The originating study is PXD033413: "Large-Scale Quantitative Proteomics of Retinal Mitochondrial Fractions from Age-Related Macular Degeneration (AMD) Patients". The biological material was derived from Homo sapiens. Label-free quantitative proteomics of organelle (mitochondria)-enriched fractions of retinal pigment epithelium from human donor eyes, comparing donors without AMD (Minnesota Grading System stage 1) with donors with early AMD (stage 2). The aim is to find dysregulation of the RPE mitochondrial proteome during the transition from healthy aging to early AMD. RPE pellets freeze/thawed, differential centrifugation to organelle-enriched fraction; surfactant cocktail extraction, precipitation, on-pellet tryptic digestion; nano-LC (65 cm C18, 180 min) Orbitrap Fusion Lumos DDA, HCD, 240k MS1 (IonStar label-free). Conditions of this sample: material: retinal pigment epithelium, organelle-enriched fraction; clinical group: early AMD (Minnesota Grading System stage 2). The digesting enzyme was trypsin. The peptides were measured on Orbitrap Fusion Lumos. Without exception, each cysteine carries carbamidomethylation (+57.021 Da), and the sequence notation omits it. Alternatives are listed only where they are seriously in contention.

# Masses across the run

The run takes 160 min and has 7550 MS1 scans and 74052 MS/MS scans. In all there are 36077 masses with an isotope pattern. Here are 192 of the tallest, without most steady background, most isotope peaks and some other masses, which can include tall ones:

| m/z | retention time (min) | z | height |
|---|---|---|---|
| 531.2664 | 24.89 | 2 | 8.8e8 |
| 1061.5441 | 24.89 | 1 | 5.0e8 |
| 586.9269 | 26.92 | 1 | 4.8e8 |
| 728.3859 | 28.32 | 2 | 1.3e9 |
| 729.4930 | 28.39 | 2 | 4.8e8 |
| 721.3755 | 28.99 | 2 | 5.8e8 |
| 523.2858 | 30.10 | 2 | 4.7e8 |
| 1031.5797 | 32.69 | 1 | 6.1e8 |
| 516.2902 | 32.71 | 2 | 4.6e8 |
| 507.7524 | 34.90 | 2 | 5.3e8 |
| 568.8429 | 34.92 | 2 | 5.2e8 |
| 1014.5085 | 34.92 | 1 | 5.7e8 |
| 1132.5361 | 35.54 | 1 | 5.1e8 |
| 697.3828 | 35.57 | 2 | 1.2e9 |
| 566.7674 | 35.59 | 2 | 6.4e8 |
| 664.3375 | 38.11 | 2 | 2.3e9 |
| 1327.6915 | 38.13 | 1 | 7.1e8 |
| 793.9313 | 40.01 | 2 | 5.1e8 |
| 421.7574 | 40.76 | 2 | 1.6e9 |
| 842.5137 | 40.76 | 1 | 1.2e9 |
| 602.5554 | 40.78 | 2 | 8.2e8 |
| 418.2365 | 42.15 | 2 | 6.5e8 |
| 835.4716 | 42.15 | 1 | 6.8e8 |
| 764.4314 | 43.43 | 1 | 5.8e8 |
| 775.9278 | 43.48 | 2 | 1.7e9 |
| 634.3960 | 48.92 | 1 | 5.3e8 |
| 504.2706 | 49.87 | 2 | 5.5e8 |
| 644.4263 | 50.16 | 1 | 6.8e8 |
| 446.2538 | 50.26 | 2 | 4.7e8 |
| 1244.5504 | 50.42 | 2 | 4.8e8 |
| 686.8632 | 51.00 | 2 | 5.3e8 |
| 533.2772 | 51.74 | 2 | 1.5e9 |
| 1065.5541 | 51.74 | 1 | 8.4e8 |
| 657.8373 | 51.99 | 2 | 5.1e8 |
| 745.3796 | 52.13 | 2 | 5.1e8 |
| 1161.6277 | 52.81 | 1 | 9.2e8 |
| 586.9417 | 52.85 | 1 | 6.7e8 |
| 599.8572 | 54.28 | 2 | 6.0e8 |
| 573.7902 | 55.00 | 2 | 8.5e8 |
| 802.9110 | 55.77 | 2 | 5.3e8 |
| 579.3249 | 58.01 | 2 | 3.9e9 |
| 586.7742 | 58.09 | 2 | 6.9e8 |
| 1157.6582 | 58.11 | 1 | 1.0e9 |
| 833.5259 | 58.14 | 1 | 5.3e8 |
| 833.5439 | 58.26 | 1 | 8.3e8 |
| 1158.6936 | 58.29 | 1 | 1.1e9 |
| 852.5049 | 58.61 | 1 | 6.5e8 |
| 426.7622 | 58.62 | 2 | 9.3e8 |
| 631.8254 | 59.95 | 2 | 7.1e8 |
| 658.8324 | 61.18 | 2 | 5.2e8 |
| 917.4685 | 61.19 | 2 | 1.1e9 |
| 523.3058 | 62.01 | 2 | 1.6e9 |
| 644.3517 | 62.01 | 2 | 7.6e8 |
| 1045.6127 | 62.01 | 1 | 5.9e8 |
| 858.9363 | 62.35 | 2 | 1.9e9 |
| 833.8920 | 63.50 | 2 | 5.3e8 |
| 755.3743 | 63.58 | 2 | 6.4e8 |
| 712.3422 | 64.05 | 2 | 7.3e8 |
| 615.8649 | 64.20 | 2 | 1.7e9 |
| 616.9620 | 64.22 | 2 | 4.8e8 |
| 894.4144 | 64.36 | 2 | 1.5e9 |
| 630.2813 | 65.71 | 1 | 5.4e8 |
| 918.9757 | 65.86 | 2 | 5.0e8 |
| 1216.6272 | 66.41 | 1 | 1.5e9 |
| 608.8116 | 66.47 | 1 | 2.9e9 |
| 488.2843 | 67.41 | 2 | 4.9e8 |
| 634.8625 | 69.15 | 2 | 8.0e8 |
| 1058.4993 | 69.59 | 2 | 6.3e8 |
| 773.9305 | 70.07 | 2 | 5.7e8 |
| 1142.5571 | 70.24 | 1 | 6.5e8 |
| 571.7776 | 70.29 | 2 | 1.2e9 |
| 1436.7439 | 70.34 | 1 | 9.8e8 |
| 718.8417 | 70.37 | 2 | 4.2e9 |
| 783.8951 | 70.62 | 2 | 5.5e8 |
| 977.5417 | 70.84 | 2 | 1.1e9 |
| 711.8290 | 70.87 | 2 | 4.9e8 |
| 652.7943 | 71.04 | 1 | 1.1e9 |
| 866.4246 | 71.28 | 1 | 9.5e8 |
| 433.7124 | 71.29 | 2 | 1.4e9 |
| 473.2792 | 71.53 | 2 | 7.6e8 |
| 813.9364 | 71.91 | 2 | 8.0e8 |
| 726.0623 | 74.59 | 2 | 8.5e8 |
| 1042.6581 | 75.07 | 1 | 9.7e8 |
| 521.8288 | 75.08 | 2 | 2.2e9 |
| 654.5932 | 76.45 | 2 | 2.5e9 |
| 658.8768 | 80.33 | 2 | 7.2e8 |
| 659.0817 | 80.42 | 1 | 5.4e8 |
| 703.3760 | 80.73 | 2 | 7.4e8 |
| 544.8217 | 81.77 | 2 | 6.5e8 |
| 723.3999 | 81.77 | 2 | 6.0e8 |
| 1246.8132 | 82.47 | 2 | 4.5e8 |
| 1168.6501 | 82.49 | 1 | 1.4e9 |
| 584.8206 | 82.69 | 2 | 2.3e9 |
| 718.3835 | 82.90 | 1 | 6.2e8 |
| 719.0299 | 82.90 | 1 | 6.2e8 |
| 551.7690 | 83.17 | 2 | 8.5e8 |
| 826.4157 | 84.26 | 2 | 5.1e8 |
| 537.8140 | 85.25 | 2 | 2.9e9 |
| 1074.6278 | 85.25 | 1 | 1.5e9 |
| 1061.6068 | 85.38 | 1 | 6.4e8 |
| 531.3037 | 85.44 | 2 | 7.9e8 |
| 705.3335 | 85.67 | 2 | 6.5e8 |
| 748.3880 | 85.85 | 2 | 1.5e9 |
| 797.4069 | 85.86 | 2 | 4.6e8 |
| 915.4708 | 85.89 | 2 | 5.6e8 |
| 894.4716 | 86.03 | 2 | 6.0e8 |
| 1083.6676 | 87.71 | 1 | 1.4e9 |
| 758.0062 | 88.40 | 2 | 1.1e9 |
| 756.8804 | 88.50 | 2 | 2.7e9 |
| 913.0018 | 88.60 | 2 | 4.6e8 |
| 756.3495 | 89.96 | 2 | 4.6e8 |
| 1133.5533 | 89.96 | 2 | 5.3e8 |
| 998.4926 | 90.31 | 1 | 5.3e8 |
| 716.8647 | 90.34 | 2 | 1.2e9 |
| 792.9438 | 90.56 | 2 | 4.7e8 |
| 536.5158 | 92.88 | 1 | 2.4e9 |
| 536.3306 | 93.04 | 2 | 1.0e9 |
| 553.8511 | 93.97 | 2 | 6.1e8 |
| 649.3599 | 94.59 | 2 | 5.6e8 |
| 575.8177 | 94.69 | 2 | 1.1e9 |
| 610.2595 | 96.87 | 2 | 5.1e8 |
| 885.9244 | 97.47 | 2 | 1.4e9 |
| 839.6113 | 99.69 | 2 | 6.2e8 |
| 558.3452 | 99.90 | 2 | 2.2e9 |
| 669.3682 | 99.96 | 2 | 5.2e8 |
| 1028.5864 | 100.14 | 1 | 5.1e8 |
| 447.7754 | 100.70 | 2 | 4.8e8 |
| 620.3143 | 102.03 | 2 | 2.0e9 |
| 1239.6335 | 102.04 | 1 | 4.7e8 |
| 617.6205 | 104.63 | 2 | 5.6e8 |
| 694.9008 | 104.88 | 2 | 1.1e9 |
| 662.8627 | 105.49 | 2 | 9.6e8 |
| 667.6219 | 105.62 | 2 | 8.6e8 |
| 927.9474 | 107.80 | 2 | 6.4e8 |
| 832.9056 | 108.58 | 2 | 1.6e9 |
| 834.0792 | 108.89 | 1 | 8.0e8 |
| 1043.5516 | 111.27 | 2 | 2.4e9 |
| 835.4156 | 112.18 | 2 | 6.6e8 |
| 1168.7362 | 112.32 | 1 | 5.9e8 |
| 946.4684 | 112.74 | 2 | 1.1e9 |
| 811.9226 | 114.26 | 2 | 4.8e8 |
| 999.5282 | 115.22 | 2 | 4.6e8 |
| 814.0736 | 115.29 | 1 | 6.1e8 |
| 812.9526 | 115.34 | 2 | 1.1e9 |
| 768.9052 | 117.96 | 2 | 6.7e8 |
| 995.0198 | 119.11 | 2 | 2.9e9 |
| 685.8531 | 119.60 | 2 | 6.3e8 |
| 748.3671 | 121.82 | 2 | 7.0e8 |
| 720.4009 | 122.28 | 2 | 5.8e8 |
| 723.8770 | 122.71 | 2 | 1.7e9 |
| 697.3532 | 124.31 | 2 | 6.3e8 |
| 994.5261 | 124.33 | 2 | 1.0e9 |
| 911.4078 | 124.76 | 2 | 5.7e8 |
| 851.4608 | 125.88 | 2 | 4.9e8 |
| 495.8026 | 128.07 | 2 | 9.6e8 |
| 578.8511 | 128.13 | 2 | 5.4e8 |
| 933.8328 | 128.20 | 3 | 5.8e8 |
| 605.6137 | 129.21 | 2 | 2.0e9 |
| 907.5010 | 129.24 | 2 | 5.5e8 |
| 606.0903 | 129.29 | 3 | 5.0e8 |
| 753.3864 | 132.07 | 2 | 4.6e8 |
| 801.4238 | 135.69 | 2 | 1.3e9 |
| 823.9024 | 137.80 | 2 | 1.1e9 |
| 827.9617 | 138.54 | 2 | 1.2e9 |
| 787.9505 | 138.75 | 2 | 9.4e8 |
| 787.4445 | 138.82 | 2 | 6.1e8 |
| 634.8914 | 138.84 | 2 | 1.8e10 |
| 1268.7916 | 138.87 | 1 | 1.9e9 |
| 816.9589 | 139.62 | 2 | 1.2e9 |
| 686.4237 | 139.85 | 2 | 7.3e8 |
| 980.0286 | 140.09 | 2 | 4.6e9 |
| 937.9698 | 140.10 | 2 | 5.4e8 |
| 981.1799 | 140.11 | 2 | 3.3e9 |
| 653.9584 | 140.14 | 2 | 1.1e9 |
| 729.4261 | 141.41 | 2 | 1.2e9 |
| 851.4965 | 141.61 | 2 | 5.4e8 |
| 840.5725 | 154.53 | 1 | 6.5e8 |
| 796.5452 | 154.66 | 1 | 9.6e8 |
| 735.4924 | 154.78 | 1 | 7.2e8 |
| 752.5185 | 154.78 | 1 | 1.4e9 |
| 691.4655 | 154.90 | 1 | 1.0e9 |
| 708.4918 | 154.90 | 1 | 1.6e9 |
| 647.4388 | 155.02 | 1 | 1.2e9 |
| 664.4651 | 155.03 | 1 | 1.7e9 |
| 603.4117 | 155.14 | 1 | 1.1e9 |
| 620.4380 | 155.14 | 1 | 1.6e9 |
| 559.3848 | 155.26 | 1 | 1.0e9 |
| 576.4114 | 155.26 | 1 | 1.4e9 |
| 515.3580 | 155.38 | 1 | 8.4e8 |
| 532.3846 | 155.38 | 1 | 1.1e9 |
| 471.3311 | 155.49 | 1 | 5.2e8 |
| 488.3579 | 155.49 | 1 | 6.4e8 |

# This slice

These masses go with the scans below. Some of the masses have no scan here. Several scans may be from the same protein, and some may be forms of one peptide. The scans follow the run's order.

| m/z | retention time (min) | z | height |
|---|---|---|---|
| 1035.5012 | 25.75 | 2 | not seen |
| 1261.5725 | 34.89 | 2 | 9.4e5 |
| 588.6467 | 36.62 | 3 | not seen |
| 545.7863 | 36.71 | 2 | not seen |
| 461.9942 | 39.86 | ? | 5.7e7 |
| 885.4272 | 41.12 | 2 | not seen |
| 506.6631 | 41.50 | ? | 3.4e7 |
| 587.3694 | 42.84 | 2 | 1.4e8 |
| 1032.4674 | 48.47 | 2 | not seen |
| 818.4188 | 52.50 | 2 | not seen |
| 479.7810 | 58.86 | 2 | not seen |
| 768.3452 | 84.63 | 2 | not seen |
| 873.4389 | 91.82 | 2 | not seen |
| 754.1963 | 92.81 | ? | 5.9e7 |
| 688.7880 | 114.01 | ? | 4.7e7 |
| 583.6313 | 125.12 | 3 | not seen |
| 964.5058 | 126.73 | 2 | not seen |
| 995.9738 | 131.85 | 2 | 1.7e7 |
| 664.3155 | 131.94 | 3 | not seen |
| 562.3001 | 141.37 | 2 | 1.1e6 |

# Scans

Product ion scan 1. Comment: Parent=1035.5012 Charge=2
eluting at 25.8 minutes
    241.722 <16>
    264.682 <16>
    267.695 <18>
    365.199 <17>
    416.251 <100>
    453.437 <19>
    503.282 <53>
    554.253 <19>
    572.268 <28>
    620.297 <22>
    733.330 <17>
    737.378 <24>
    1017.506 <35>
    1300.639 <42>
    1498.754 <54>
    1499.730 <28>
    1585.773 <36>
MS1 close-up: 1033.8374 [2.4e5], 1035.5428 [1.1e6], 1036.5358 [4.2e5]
Best candidate: SPTAQSPTPSVEADSPDQKK (confidence 60%); else other (confidence 40%)
Protein: GRAM domain-containing protein 2B (GRAMD2B, Q96HH9), if the peptide is right
Matched peaks:
ion	m/z
y14	1498.754
y12	1300.639
y15	1585.773
b6	572.268
b6-H2O	554.253

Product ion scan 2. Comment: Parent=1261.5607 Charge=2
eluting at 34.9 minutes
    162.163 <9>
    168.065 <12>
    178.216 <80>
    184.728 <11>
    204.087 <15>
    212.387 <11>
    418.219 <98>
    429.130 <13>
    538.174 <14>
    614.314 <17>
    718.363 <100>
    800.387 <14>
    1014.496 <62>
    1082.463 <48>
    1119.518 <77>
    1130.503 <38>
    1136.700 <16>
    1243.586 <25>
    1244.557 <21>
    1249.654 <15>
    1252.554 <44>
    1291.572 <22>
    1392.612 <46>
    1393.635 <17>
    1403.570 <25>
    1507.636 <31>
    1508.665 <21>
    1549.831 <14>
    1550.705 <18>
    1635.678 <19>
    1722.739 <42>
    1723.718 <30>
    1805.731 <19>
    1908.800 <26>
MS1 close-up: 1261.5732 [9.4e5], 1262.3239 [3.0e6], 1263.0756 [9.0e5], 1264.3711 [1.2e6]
Best candidate: KTEPSAWSQDTGDANTN[+0.9840]GKDWGR (confidence 90%)
Protein: Protein LYRIC (MTDH, Q86UE4)
Matched peaks:
ion	m/z
y6	718.363
y3	418.219
y10	1119.518
y20^2	1082.463
y13	1392.612
prec-H2O^2	1252.554
y16	1722.739
b10	1130.503
y14	1507.636
y17	1908.800
y12	1291.572
y15	1635.678
b6	614.314
b7	800.387

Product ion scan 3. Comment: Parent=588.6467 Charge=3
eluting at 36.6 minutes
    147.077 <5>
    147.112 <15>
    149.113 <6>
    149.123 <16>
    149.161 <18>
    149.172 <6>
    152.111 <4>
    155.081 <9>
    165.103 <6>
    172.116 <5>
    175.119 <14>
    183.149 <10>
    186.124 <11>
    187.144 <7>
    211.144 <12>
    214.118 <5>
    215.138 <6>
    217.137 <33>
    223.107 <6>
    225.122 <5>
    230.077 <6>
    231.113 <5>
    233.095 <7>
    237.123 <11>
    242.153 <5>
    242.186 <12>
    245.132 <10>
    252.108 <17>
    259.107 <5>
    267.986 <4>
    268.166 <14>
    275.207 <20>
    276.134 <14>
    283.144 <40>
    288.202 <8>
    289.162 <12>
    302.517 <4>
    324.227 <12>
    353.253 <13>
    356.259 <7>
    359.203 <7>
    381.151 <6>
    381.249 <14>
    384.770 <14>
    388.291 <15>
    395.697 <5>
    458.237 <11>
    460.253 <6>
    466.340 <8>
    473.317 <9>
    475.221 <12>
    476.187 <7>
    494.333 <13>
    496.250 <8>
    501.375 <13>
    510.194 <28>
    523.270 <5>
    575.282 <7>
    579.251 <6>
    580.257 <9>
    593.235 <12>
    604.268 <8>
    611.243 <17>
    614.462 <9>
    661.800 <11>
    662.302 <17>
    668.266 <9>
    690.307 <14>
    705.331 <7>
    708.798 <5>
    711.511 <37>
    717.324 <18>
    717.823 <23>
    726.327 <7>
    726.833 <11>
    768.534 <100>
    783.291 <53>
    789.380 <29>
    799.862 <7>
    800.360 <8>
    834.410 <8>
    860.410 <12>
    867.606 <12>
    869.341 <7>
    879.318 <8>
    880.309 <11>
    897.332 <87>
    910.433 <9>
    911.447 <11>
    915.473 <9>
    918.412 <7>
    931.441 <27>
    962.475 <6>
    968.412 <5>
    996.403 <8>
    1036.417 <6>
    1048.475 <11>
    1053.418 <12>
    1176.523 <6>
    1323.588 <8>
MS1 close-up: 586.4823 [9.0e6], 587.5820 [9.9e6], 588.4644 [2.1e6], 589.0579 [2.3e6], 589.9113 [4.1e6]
Best candidate: HNEETGDNVGPLIIKK (confidence 99%)
Protein: CDGSH iron-sulfur domain-containing protein 1 (CISD1, Q9NZ45)
Matched peaks:
ion	m/z
y7	768.534
b8	897.332
b7	783.291
y6	711.511
b4	510.194
y2	275.207
b2	252.108
b5	611.243
y3	388.291
y1	147.112
y7^2	384.770
int(GPL)	268.166
int(GPLI)	381.249
y4	501.375
b5-H2O	593.235
b10	1053.418
y8	867.606
int(PLI)	324.227
b8-NH3	880.309
b6	668.266
y5	614.462
b8-H2O	879.318
b9	996.403
y6^2	356.259
a8	869.341
b3	381.151
a9	968.412

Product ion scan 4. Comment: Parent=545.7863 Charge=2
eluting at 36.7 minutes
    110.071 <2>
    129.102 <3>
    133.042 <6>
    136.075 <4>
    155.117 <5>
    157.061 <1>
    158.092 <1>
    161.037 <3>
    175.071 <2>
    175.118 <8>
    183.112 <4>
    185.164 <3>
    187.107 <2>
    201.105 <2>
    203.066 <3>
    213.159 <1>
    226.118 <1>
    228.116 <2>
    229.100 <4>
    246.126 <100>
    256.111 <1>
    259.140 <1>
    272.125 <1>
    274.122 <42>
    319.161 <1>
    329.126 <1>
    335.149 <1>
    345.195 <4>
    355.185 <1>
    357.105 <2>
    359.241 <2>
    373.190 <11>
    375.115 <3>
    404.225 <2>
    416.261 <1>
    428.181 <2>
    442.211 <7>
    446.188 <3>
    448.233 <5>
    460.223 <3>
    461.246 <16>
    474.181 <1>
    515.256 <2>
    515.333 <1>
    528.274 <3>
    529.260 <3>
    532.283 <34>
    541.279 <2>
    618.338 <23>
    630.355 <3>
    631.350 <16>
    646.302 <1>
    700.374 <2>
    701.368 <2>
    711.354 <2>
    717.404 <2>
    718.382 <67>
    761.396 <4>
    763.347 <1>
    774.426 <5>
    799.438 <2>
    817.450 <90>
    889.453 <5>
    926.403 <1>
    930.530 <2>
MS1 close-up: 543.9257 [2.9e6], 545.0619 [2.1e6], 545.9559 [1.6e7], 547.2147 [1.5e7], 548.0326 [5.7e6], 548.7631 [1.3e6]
Best candidate: CIVSVAGGATR (confidence 99%)
Protein: RUS family member 1 (RUSF1, Q96GQ5)
Matched peaks:
ion	m/z
a2	246.126
y9	817.450
y8	718.382
b2	274.122
y6	532.283
y5	461.246
y7	631.350
b3	373.190
y1	175.118
b4-H2O	442.211
a1	133.042
a3	345.195
int(IV-CO)	185.164
b4	460.223
y10	930.530
y4	404.225
y9-H2O	799.438
y8-H2O	700.374
int(VS)	187.107
b5-H2O	541.279
y6-NH3	515.256
y2-NH3	259.140
b2-H2O	256.111
int(IV)	213.159
y1-NH3	158.092

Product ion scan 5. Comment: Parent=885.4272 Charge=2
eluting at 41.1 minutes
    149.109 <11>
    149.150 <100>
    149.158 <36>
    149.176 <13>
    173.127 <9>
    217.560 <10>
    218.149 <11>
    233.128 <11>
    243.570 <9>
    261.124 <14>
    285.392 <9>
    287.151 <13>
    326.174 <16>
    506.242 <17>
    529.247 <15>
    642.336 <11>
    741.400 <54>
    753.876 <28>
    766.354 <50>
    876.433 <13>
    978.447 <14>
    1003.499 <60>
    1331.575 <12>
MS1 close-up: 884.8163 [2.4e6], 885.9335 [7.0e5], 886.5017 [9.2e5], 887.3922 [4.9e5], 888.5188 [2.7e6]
Best candidate: FDFRPKPDPYCQAK isolated at M+1 (confidence 90%)
Protein: Bis(monoacylglycero)phosphate synthase CLN5 (CLN5, O75503)
Matched peaks:
ion	m/z
b8	1003.499
y6	766.354
y12^2	753.876
y4	506.242
y8	978.447
y2	218.149

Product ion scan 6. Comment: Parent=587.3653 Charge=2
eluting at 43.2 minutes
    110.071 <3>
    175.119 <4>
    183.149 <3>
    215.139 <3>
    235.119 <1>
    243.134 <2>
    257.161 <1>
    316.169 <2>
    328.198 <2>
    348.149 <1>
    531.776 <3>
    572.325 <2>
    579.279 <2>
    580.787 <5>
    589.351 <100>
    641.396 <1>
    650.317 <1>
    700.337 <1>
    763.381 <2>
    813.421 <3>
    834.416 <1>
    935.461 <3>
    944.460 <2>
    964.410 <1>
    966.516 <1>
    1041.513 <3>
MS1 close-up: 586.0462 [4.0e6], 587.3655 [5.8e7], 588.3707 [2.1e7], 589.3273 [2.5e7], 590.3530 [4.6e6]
Best candidate: no peptide assigned

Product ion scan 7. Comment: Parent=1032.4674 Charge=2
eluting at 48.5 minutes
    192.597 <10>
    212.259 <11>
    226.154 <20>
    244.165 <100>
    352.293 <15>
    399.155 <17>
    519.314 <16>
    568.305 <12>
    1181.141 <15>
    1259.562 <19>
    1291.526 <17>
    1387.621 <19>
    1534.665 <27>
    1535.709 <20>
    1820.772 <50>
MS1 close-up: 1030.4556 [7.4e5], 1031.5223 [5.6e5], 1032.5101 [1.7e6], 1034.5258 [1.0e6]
Best candidate: ESAELFQSDEMRPANDPK (confidence 60%); else other (confidence 40%)
Protein: Inactive N-acetylated-alpha-linked acidic dipeptidase-like protein 2 (NAALADL2, Q58DX5), if the peptide is right
Matched peaks:
ion	m/z
y2	244.165
b16	1820.772
y2-H2O	226.154
y12	1387.621
y11	1259.562

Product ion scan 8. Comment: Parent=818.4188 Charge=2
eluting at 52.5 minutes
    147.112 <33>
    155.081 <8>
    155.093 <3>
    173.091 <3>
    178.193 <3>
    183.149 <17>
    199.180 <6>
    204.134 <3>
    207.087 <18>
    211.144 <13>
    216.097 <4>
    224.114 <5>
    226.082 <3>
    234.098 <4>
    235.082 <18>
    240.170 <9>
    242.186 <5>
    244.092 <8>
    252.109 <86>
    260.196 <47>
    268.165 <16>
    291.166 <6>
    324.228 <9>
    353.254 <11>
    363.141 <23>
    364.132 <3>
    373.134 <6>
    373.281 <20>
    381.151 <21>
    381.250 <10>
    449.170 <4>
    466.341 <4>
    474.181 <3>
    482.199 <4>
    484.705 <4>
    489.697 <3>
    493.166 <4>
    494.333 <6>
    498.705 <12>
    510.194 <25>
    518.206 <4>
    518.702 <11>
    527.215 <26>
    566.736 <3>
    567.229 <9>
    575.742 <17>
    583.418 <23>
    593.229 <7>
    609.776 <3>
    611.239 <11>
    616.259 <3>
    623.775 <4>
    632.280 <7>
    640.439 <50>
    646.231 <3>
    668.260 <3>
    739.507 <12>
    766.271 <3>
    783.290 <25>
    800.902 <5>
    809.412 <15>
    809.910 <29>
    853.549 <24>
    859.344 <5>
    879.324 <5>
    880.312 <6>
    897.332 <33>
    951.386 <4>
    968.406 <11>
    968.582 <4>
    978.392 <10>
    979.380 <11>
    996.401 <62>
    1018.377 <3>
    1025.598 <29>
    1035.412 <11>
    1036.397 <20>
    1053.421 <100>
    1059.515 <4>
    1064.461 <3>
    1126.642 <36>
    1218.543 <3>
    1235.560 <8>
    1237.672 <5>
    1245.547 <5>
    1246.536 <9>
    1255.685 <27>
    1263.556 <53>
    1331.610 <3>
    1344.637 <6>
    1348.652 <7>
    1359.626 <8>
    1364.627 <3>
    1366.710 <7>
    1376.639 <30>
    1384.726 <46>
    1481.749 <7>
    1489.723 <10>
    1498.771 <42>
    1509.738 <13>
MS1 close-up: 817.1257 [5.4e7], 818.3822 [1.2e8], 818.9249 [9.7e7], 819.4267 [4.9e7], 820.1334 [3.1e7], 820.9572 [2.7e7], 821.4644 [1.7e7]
Compared with scan 3, this peptide measures about 128.10 Da lighter. Recurring here: scan 3's b4, b5, b6, b7, b8, b9, b10 and y1. Moved by the same mass: scan 3's y3 to 260.196 (y2 here), y4 to 373.281 (y3 here), y6 to 583.418 (y5 here), y7 to 640.439 (y6 here), y8 to 739.507 (y7 here).
Best candidate: HNEETGDNVGPLIIK (confidence 99%)
Protein: CDGSH iron-sulfur domain-containing protein 1 (CISD1, Q9NZ45)
Matched peaks:
ion	m/z
b10	1053.421
b2	252.109
b9	996.401
b12	1263.556
y6	640.439
y2	260.196
y13	1384.726
y14	1498.771
y11	1126.642
y1	147.112
b8	897.332
b13	1376.639
y10	1025.598
prec-NH3^2	809.910
y12	1255.685
b10^2	527.215
b4	510.194
b7	783.290
y8	853.549
y5	583.418
b3-H2O	363.141
b3	381.151
b10-NH3	1036.397
y3	373.281
b2-NH3	235.082
int(PL-CO)	183.149
b11^2	575.742
int(GPL)	268.165
prec-H2O^2	809.412
int(PL)	211.144
y7	739.507
b9^2	498.705
b10-H2O	1035.412
a9	968.406
b9-NH3	979.380
b10-NH3^2	518.702
b5	611.239
b9-H2O	978.392
int(GPLI)	381.250
b14	1489.723
b12-NH3	1246.536
b11-NH3^2	567.229
int(PLI)	324.228
a12	1235.560
int(NE)	244.092
int(GP)	155.081
b13-NH3	1359.626
b5-H2O	593.229
a13	1348.652
y13-H2O	1366.710
y14-NH3	1481.749
b12^2	632.280
int(NEE)	373.134
b8-NH3	880.312
y2-H2O	242.186
y12-H2O	1237.672
a2	224.114
b8-H2O	879.324
b12-H2O	1245.547
b8^2	449.170
b2-H2O	234.098
y9	968.582
int(NE-CO)	216.097
a4	482.199
b10-H2O^2	518.206
b12-NH3^2	623.775
b4-NH3	493.166
b11-H2O^2	566.736
int(NEET)	474.181
int(NE-H2O)	226.082
b9-H2O^2	489.697
b6	668.260

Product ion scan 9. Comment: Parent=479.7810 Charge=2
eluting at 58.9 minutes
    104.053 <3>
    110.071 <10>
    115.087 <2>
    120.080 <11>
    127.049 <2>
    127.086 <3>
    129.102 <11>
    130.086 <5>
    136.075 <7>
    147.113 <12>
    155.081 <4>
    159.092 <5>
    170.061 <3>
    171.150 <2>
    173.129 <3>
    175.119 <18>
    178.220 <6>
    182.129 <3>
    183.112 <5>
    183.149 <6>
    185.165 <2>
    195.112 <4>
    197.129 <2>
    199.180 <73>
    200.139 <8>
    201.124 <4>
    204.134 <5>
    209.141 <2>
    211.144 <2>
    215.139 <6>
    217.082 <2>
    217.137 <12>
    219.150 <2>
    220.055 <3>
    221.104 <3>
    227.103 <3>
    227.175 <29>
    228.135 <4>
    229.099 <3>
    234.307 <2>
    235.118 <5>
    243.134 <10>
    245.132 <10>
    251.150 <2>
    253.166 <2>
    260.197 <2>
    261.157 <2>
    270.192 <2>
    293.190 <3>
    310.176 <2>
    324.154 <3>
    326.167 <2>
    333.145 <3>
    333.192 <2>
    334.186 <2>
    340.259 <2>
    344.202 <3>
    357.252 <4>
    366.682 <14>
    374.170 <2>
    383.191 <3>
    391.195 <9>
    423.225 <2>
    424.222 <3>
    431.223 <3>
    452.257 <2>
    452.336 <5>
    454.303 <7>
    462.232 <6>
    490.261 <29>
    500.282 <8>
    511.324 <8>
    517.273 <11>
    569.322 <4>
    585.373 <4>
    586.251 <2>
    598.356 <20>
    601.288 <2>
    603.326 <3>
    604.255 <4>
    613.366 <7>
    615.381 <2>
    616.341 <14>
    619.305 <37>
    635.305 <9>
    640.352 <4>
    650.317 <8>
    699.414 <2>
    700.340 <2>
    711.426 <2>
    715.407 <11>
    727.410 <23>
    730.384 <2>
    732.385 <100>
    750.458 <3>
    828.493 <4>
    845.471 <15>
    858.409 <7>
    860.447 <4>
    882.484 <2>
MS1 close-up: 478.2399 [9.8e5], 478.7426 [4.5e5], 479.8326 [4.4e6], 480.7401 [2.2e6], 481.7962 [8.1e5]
Best candidate: LLLEVSER (confidence 99%)
Protein: Prolyl 3-hydroxylase 3 (P3H3, Q8IVL6)
Matched peaks:
ion	m/z
y6	732.385
a2	199.180
y5	619.305
y4	490.261
b2	227.175
y1	175.119
y7	845.471
int(LE)	243.134
y3	391.195
int(LE-CO)	215.139
int(SE)	217.082
b3	340.259
y5-H2O	601.288
y3-NH3	374.170

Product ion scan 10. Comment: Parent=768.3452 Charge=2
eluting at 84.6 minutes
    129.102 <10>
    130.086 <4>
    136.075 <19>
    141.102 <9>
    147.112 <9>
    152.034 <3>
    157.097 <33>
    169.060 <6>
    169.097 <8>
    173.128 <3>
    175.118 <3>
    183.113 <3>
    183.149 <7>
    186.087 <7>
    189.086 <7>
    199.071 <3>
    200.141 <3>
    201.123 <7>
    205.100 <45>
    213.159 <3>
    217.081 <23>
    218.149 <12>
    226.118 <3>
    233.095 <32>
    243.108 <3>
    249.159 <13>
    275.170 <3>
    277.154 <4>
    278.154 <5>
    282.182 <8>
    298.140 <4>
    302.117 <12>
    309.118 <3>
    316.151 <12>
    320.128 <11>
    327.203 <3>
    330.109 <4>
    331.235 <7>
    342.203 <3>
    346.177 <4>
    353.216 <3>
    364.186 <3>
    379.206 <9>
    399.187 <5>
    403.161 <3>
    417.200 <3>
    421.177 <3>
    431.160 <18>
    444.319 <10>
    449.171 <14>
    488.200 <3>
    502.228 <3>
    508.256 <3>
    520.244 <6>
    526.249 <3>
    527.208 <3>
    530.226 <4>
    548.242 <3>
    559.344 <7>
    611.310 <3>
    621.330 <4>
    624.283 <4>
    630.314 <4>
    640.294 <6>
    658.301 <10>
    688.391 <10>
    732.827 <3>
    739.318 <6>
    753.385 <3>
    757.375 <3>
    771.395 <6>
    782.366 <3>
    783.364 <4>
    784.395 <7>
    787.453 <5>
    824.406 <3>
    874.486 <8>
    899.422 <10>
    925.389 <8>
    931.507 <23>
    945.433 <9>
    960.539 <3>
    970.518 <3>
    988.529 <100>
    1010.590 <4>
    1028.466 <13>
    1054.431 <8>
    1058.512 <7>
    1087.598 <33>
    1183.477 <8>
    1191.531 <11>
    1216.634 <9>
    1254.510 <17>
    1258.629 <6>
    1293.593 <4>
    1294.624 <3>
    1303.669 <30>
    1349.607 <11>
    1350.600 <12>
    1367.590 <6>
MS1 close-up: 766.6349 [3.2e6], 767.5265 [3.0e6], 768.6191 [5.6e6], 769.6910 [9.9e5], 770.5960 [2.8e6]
Best candidate: APLAEEWDNMTMK (confidence 90%)
Protein: Amine oxidase [flavin-containing] B (MAOB, P27338)
Matched peaks:
ion	m/z
y10	1254.510
y11-H2O iso1	1350.600
y11-H2O	1349.607
y1-H2O	129.102
y1	147.112
a2	141.102
y3	379.206
y9	1183.477
b2	169.097
b3	282.182
y8	1054.431
y7	925.389
y11	1367.590
y6	739.318
y2	278.154
y1-NH3	130.086
y5	624.283
b4	353.216
b6	611.310
y12^2	732.827
Another precursor seems to contribute: TMSEVGGSVEDLIAK, 2+, precursor 768.38. Ions: y2 218.149, b2 233.095, b3 320.128, y3 331.235, y4 444.319, b4 449.171, y5 559.344, y6 688.391, y7 787.453, y8 874.486, y9 931.507, y10 988.529, y11 1087.598, y12 1216.634, y13 1303.669

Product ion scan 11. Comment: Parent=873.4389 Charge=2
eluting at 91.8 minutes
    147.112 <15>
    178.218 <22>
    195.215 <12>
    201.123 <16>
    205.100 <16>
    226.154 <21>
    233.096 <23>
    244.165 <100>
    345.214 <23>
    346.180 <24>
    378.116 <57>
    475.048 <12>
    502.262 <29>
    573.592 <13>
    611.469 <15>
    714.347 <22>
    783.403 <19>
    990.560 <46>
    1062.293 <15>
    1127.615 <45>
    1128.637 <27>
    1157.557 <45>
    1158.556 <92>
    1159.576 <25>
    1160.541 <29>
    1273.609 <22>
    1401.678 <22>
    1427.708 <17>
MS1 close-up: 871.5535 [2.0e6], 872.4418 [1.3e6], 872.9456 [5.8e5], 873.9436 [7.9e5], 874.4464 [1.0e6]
Best candidate: MMDLQHGSLFLQTPK (confidence 99%)
Protein: L-lactate dehydrogenase B chain (LDHB, P07195)
Matched peaks:
ion	m/z
y2	244.165
b3	378.116
y9	990.560
y10	1127.615
b10	1160.541
y3	345.214
b12	1401.678
b11	1273.609
y2-H2O	226.154
int(SL)	201.123
y1	147.112

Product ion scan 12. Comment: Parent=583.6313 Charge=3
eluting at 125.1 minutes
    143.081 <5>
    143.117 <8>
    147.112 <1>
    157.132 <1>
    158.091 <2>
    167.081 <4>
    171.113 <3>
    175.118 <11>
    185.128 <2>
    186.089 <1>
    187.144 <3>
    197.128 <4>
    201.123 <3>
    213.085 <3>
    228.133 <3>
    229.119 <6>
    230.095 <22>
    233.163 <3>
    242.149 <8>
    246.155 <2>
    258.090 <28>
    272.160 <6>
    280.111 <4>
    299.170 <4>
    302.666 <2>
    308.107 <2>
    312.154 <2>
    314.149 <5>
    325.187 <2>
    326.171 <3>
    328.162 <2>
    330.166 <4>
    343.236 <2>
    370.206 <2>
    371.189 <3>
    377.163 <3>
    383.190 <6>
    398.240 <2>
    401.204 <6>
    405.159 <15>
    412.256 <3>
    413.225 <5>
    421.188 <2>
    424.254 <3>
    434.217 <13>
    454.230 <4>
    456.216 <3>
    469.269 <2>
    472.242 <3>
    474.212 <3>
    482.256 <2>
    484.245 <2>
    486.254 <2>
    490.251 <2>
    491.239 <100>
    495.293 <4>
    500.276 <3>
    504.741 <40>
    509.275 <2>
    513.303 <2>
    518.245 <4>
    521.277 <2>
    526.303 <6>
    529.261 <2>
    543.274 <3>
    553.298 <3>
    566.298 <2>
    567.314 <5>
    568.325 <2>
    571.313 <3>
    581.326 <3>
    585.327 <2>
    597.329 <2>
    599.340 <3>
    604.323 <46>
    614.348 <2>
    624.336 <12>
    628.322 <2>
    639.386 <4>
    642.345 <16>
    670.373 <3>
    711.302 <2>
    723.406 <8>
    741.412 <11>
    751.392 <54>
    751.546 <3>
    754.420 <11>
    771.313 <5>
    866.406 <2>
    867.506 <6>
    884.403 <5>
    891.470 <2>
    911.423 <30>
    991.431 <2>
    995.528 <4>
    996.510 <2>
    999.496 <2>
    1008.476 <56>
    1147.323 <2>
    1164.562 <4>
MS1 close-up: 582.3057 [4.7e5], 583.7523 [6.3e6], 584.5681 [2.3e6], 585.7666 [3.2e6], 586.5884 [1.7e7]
Best candidate: AAVETLGVPCFLGGMAR (confidence 99%)
Protein: 2-hydroxyacyl-CoA lyase 2 (ILVBL, A1L0T0)
Matched peaks:
ion	m/z
y5	491.239
y9	1008.476
y7	751.392
y6	604.323
y9^2	504.741
y8	911.423
int(PC)	258.090
int(PC-CO)	230.095
b7	642.345
int(PCF)	405.159
y4	434.217
b7-H2O	624.336
b8	741.412
y1	175.118
b8-H2O	723.406
int(AV-CO)	143.117
b3	242.149
int(TLG)	272.160
int(VE)	229.119
int(AVET)	401.204
b6-H2O	567.314
b2	143.081
int(VP)	197.128
int(PCFL)	518.245
y11	1164.562
b5-H2O	454.230
int(VET)	330.166
int(CF-CO)	280.111
y8^2	456.216
y5-NH3	474.212
int(AV)	171.113
int(VE-CO)	201.123
int(LGG)	228.133
b5	472.242
b4	371.189
int(VET-H2O)	312.154
int(CF)	308.107
y6^2	302.666
y2	246.155
int(CFL)	421.188
a7	614.348
b6	585.327
y1-NH3	158.091

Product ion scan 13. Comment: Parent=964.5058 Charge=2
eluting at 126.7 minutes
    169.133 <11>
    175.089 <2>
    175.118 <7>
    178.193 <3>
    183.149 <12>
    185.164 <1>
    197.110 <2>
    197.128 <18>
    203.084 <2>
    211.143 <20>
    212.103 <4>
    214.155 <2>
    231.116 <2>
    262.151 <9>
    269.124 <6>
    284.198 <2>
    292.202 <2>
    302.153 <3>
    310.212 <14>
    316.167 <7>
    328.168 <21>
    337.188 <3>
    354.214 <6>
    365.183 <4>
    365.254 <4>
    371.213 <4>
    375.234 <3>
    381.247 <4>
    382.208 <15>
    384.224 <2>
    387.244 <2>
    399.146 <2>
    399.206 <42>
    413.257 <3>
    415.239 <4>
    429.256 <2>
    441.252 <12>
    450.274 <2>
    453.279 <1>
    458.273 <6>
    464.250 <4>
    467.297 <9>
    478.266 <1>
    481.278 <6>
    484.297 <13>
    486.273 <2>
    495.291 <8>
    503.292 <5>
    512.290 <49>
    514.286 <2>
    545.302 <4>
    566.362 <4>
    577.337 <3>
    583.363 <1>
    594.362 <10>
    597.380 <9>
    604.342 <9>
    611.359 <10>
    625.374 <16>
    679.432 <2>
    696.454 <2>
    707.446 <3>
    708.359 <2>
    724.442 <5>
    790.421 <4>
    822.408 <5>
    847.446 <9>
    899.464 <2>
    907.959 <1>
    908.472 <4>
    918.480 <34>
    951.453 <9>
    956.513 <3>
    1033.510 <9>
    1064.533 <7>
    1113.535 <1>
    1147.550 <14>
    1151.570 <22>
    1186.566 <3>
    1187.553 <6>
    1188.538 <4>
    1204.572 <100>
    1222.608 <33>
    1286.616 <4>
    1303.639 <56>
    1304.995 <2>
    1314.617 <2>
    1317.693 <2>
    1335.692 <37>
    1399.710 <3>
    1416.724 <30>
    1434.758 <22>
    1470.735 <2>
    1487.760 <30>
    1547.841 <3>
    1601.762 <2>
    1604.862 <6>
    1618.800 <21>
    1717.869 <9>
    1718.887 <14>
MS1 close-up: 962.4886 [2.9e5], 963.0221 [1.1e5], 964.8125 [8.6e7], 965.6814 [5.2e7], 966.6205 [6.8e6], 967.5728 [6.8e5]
Best candidate: IPVMALVGNDAGWTQISR (confidence 99%)
Protein: 2-hydroxyacyl-CoA lyase 2 (ILVBL, A1L0T0)
Matched peaks:
ion	m/z
y11	1204.572
y12	1303.639
b5	512.290
int(PVMA)	399.206
y8	918.480
y13	1416.724
y14	1487.760
int(PVM)	328.168
y15	1618.800
b2	211.143
int(PV)	197.128
b6	625.374
y10	1147.550
b3	310.212
a5	484.297
a2	183.149
b4	441.252
int(PV-CO)	169.133
int(PVMALV)	611.359
y7	847.446
y2	262.151
y5	604.342
y9	1033.510
a6	597.380
y16	1717.869
y1	175.118
int(MAL)	316.167
y11-NH3	1187.553
y4	503.292
b7	724.442
int(VMAL)	415.239
y6	790.421
y12-NH3	1286.616
int(VMA)	302.153
a4	413.257
y3	375.234
y11-H2O	1186.566
int(MA)	203.084
int(VM)	231.116
y14-NH3	1470.735
b3-H2O	292.202
y15-NH3	1601.762
int(MA-CO)	175.089
int(LVGN)	384.224
int(ALV)	284.198
y17^2	907.959
Another precursor seems to contribute: LPNGLVIASLENYSPVSR, 2+, precursor 965.02. Ions: b4 382.208, y4 458.273, b5 495.291, y5 545.302, b6 594.362, b7 707.446, y7 822.408, y8 951.453, y9 1064.533, y10 1151.570, y11 1222.608, y12 1335.692, y13 1434.758, y14 1547.841, y15 1604.862

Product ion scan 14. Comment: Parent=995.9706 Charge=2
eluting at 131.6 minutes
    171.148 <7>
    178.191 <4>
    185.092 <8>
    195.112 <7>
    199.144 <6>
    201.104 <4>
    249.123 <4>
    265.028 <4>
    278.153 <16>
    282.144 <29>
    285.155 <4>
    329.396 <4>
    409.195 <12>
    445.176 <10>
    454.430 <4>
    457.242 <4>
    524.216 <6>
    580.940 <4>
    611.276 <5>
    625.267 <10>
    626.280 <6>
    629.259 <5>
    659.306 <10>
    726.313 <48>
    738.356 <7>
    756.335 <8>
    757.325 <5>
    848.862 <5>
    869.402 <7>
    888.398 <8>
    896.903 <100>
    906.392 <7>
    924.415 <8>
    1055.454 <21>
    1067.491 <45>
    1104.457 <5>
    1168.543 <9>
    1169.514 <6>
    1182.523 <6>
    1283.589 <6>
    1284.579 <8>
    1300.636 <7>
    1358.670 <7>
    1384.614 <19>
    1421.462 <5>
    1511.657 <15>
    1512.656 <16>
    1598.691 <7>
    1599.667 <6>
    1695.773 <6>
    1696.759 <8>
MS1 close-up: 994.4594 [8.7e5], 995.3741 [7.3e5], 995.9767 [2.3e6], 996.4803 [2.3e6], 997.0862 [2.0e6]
Best candidate: VVPPSPMTDPTMLTDMMK (confidence 99%)
Protein: ER membrane protein complex subunit 3 (EMC3, Q9P0I2)
Matched peaks:
ion	m/z
y16^2	896.903
y9	1067.491
int(PPS)	282.144
y13 iso1	1512.656
y2	278.153
y13	1511.657
y3	409.195
int(PTMLTD)	659.306
int(PMTD)	445.176
y5	625.267
y16-NH3^2	888.398
y13^2	756.335
int(PS)	185.092
int(PP)	195.112
y6	738.356
y14	1598.691
a2	171.148
y7	869.402
y4	524.216
b2	199.144
y10	1182.523
int(PSPMTD)	629.259

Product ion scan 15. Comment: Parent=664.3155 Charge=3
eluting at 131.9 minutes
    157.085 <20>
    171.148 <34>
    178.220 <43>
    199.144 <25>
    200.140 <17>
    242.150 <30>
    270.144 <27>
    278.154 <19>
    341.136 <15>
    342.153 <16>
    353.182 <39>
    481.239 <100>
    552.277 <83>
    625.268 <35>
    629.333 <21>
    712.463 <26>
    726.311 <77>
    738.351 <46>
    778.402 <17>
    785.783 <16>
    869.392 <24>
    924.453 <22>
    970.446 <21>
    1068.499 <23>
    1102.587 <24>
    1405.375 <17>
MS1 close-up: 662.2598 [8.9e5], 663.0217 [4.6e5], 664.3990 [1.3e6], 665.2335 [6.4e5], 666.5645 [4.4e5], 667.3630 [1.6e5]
Same neutral mass as scan 14, in a different charge state and at about the same time. Shared peaks include scan 14's b2, y2, y5, y6 and y7.
Best candidate: VVPPSPMTDPTMLTDMMK (confidence 90%)
Protein: ER membrane protein complex subunit 3 (EMC3, Q9P0I2)
Matched peaks:
ion	m/z
y6	738.351
y5	625.268
a2	171.148
b2	199.144
y7	869.392
b9	924.453
y8	970.446
y2	278.154

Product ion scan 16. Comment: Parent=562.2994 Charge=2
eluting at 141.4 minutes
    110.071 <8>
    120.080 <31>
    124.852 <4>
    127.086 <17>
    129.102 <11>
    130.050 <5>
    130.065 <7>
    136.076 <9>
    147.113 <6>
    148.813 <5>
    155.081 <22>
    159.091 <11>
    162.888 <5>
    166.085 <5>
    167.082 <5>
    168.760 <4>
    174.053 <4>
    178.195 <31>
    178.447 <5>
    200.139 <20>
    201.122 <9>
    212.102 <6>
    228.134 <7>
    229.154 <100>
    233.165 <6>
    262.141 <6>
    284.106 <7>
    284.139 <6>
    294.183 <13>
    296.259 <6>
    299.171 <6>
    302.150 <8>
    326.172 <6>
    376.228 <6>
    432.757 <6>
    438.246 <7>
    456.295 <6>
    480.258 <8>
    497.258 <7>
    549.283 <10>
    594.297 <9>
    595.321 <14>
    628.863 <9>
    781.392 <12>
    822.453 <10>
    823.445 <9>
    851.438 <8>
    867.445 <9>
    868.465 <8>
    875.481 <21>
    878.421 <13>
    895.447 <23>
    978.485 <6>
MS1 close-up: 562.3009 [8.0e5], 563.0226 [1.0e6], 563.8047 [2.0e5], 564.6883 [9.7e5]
Best candidate: GPFPPVWNPI (confidence 98%)
Protein: Amine oxidase [flavin-containing] B (MAOB, P27338)
Matched peaks:
ion	m/z
y2	229.154
immonium F	120.080
b8	895.447
b2	155.081
a2	127.086
b6	595.321
int(PPV)	294.183
b8-NH3	878.421
b7	781.392
immonium W	159.091
y7	822.453
a8	867.445
int(PPVW)	480.258
b3	302.150
y3-NH3	326.172
b3-H2O	284.139
int(NP)	212.102

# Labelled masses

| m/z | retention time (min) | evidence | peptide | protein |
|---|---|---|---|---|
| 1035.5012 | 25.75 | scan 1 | SPTAQSPTPSVEADSPDQKK (uncertain) | GRAMD2B, if the peptide is right |
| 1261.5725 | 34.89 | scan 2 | KTEPSAWSQDTGDANTN[+0.9840]GKDWGR | MTDH |
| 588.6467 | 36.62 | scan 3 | HNEETGDNVGPLIIKK | CISD1 |
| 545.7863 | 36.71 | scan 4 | CIVSVAGGATR | RUSF1 |
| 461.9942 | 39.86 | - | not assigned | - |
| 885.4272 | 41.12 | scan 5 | FDFRPKPDPYCQAK isolated at M+1 | CLN5 |
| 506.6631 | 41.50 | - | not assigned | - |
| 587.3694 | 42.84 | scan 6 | not assigned | - |
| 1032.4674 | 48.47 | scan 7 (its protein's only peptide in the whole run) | ESAELFQSDEMRPANDPK (uncertain) | NAALADL2, if the peptide is right (rests on one peptide) |
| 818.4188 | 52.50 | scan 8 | HNEETGDNVGPLIIK | CISD1 |
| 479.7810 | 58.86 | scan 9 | LLLEVSER | P3H3 |
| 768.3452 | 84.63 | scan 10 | APLAEEWDNMTMK | MAOB |
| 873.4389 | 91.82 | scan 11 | MMDLQHGSLFLQTPK | LDHB |
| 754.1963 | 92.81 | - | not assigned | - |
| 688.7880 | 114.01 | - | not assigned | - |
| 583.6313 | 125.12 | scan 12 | AAVETLGVPCFLGGMAR | ILVBL |
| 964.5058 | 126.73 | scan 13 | IPVMALVGNDAGWTQISR | ILVBL |
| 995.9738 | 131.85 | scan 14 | VVPPSPMTDPTMLTDMMK | EMC3 |
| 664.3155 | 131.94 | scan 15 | VVPPSPMTDPTMLTDMMK | EMC3 |
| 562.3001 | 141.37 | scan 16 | GPFPPVWNPI | MAOB |

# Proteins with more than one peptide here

- Scans 3 and 8: 2 peptides of CDGSH iron-sulfur domain-containing protein 1 (CISD1, Q9NZ45). These scans cover residues 90-105 of its 108 residues.
- Scans 10 and 16: 2 peptides of Amine oxidase [flavin-containing] B (MAOB, P27338). These scans cover residues 101-110 and 137-149 of its 520 residues.
- Scans 12 and 13: 2 peptides of 2-hydroxyacyl-CoA lyase 2 (ILVBL, A1L0T0). These scans cover residues 306-322 and 539-556 of its 632 residues.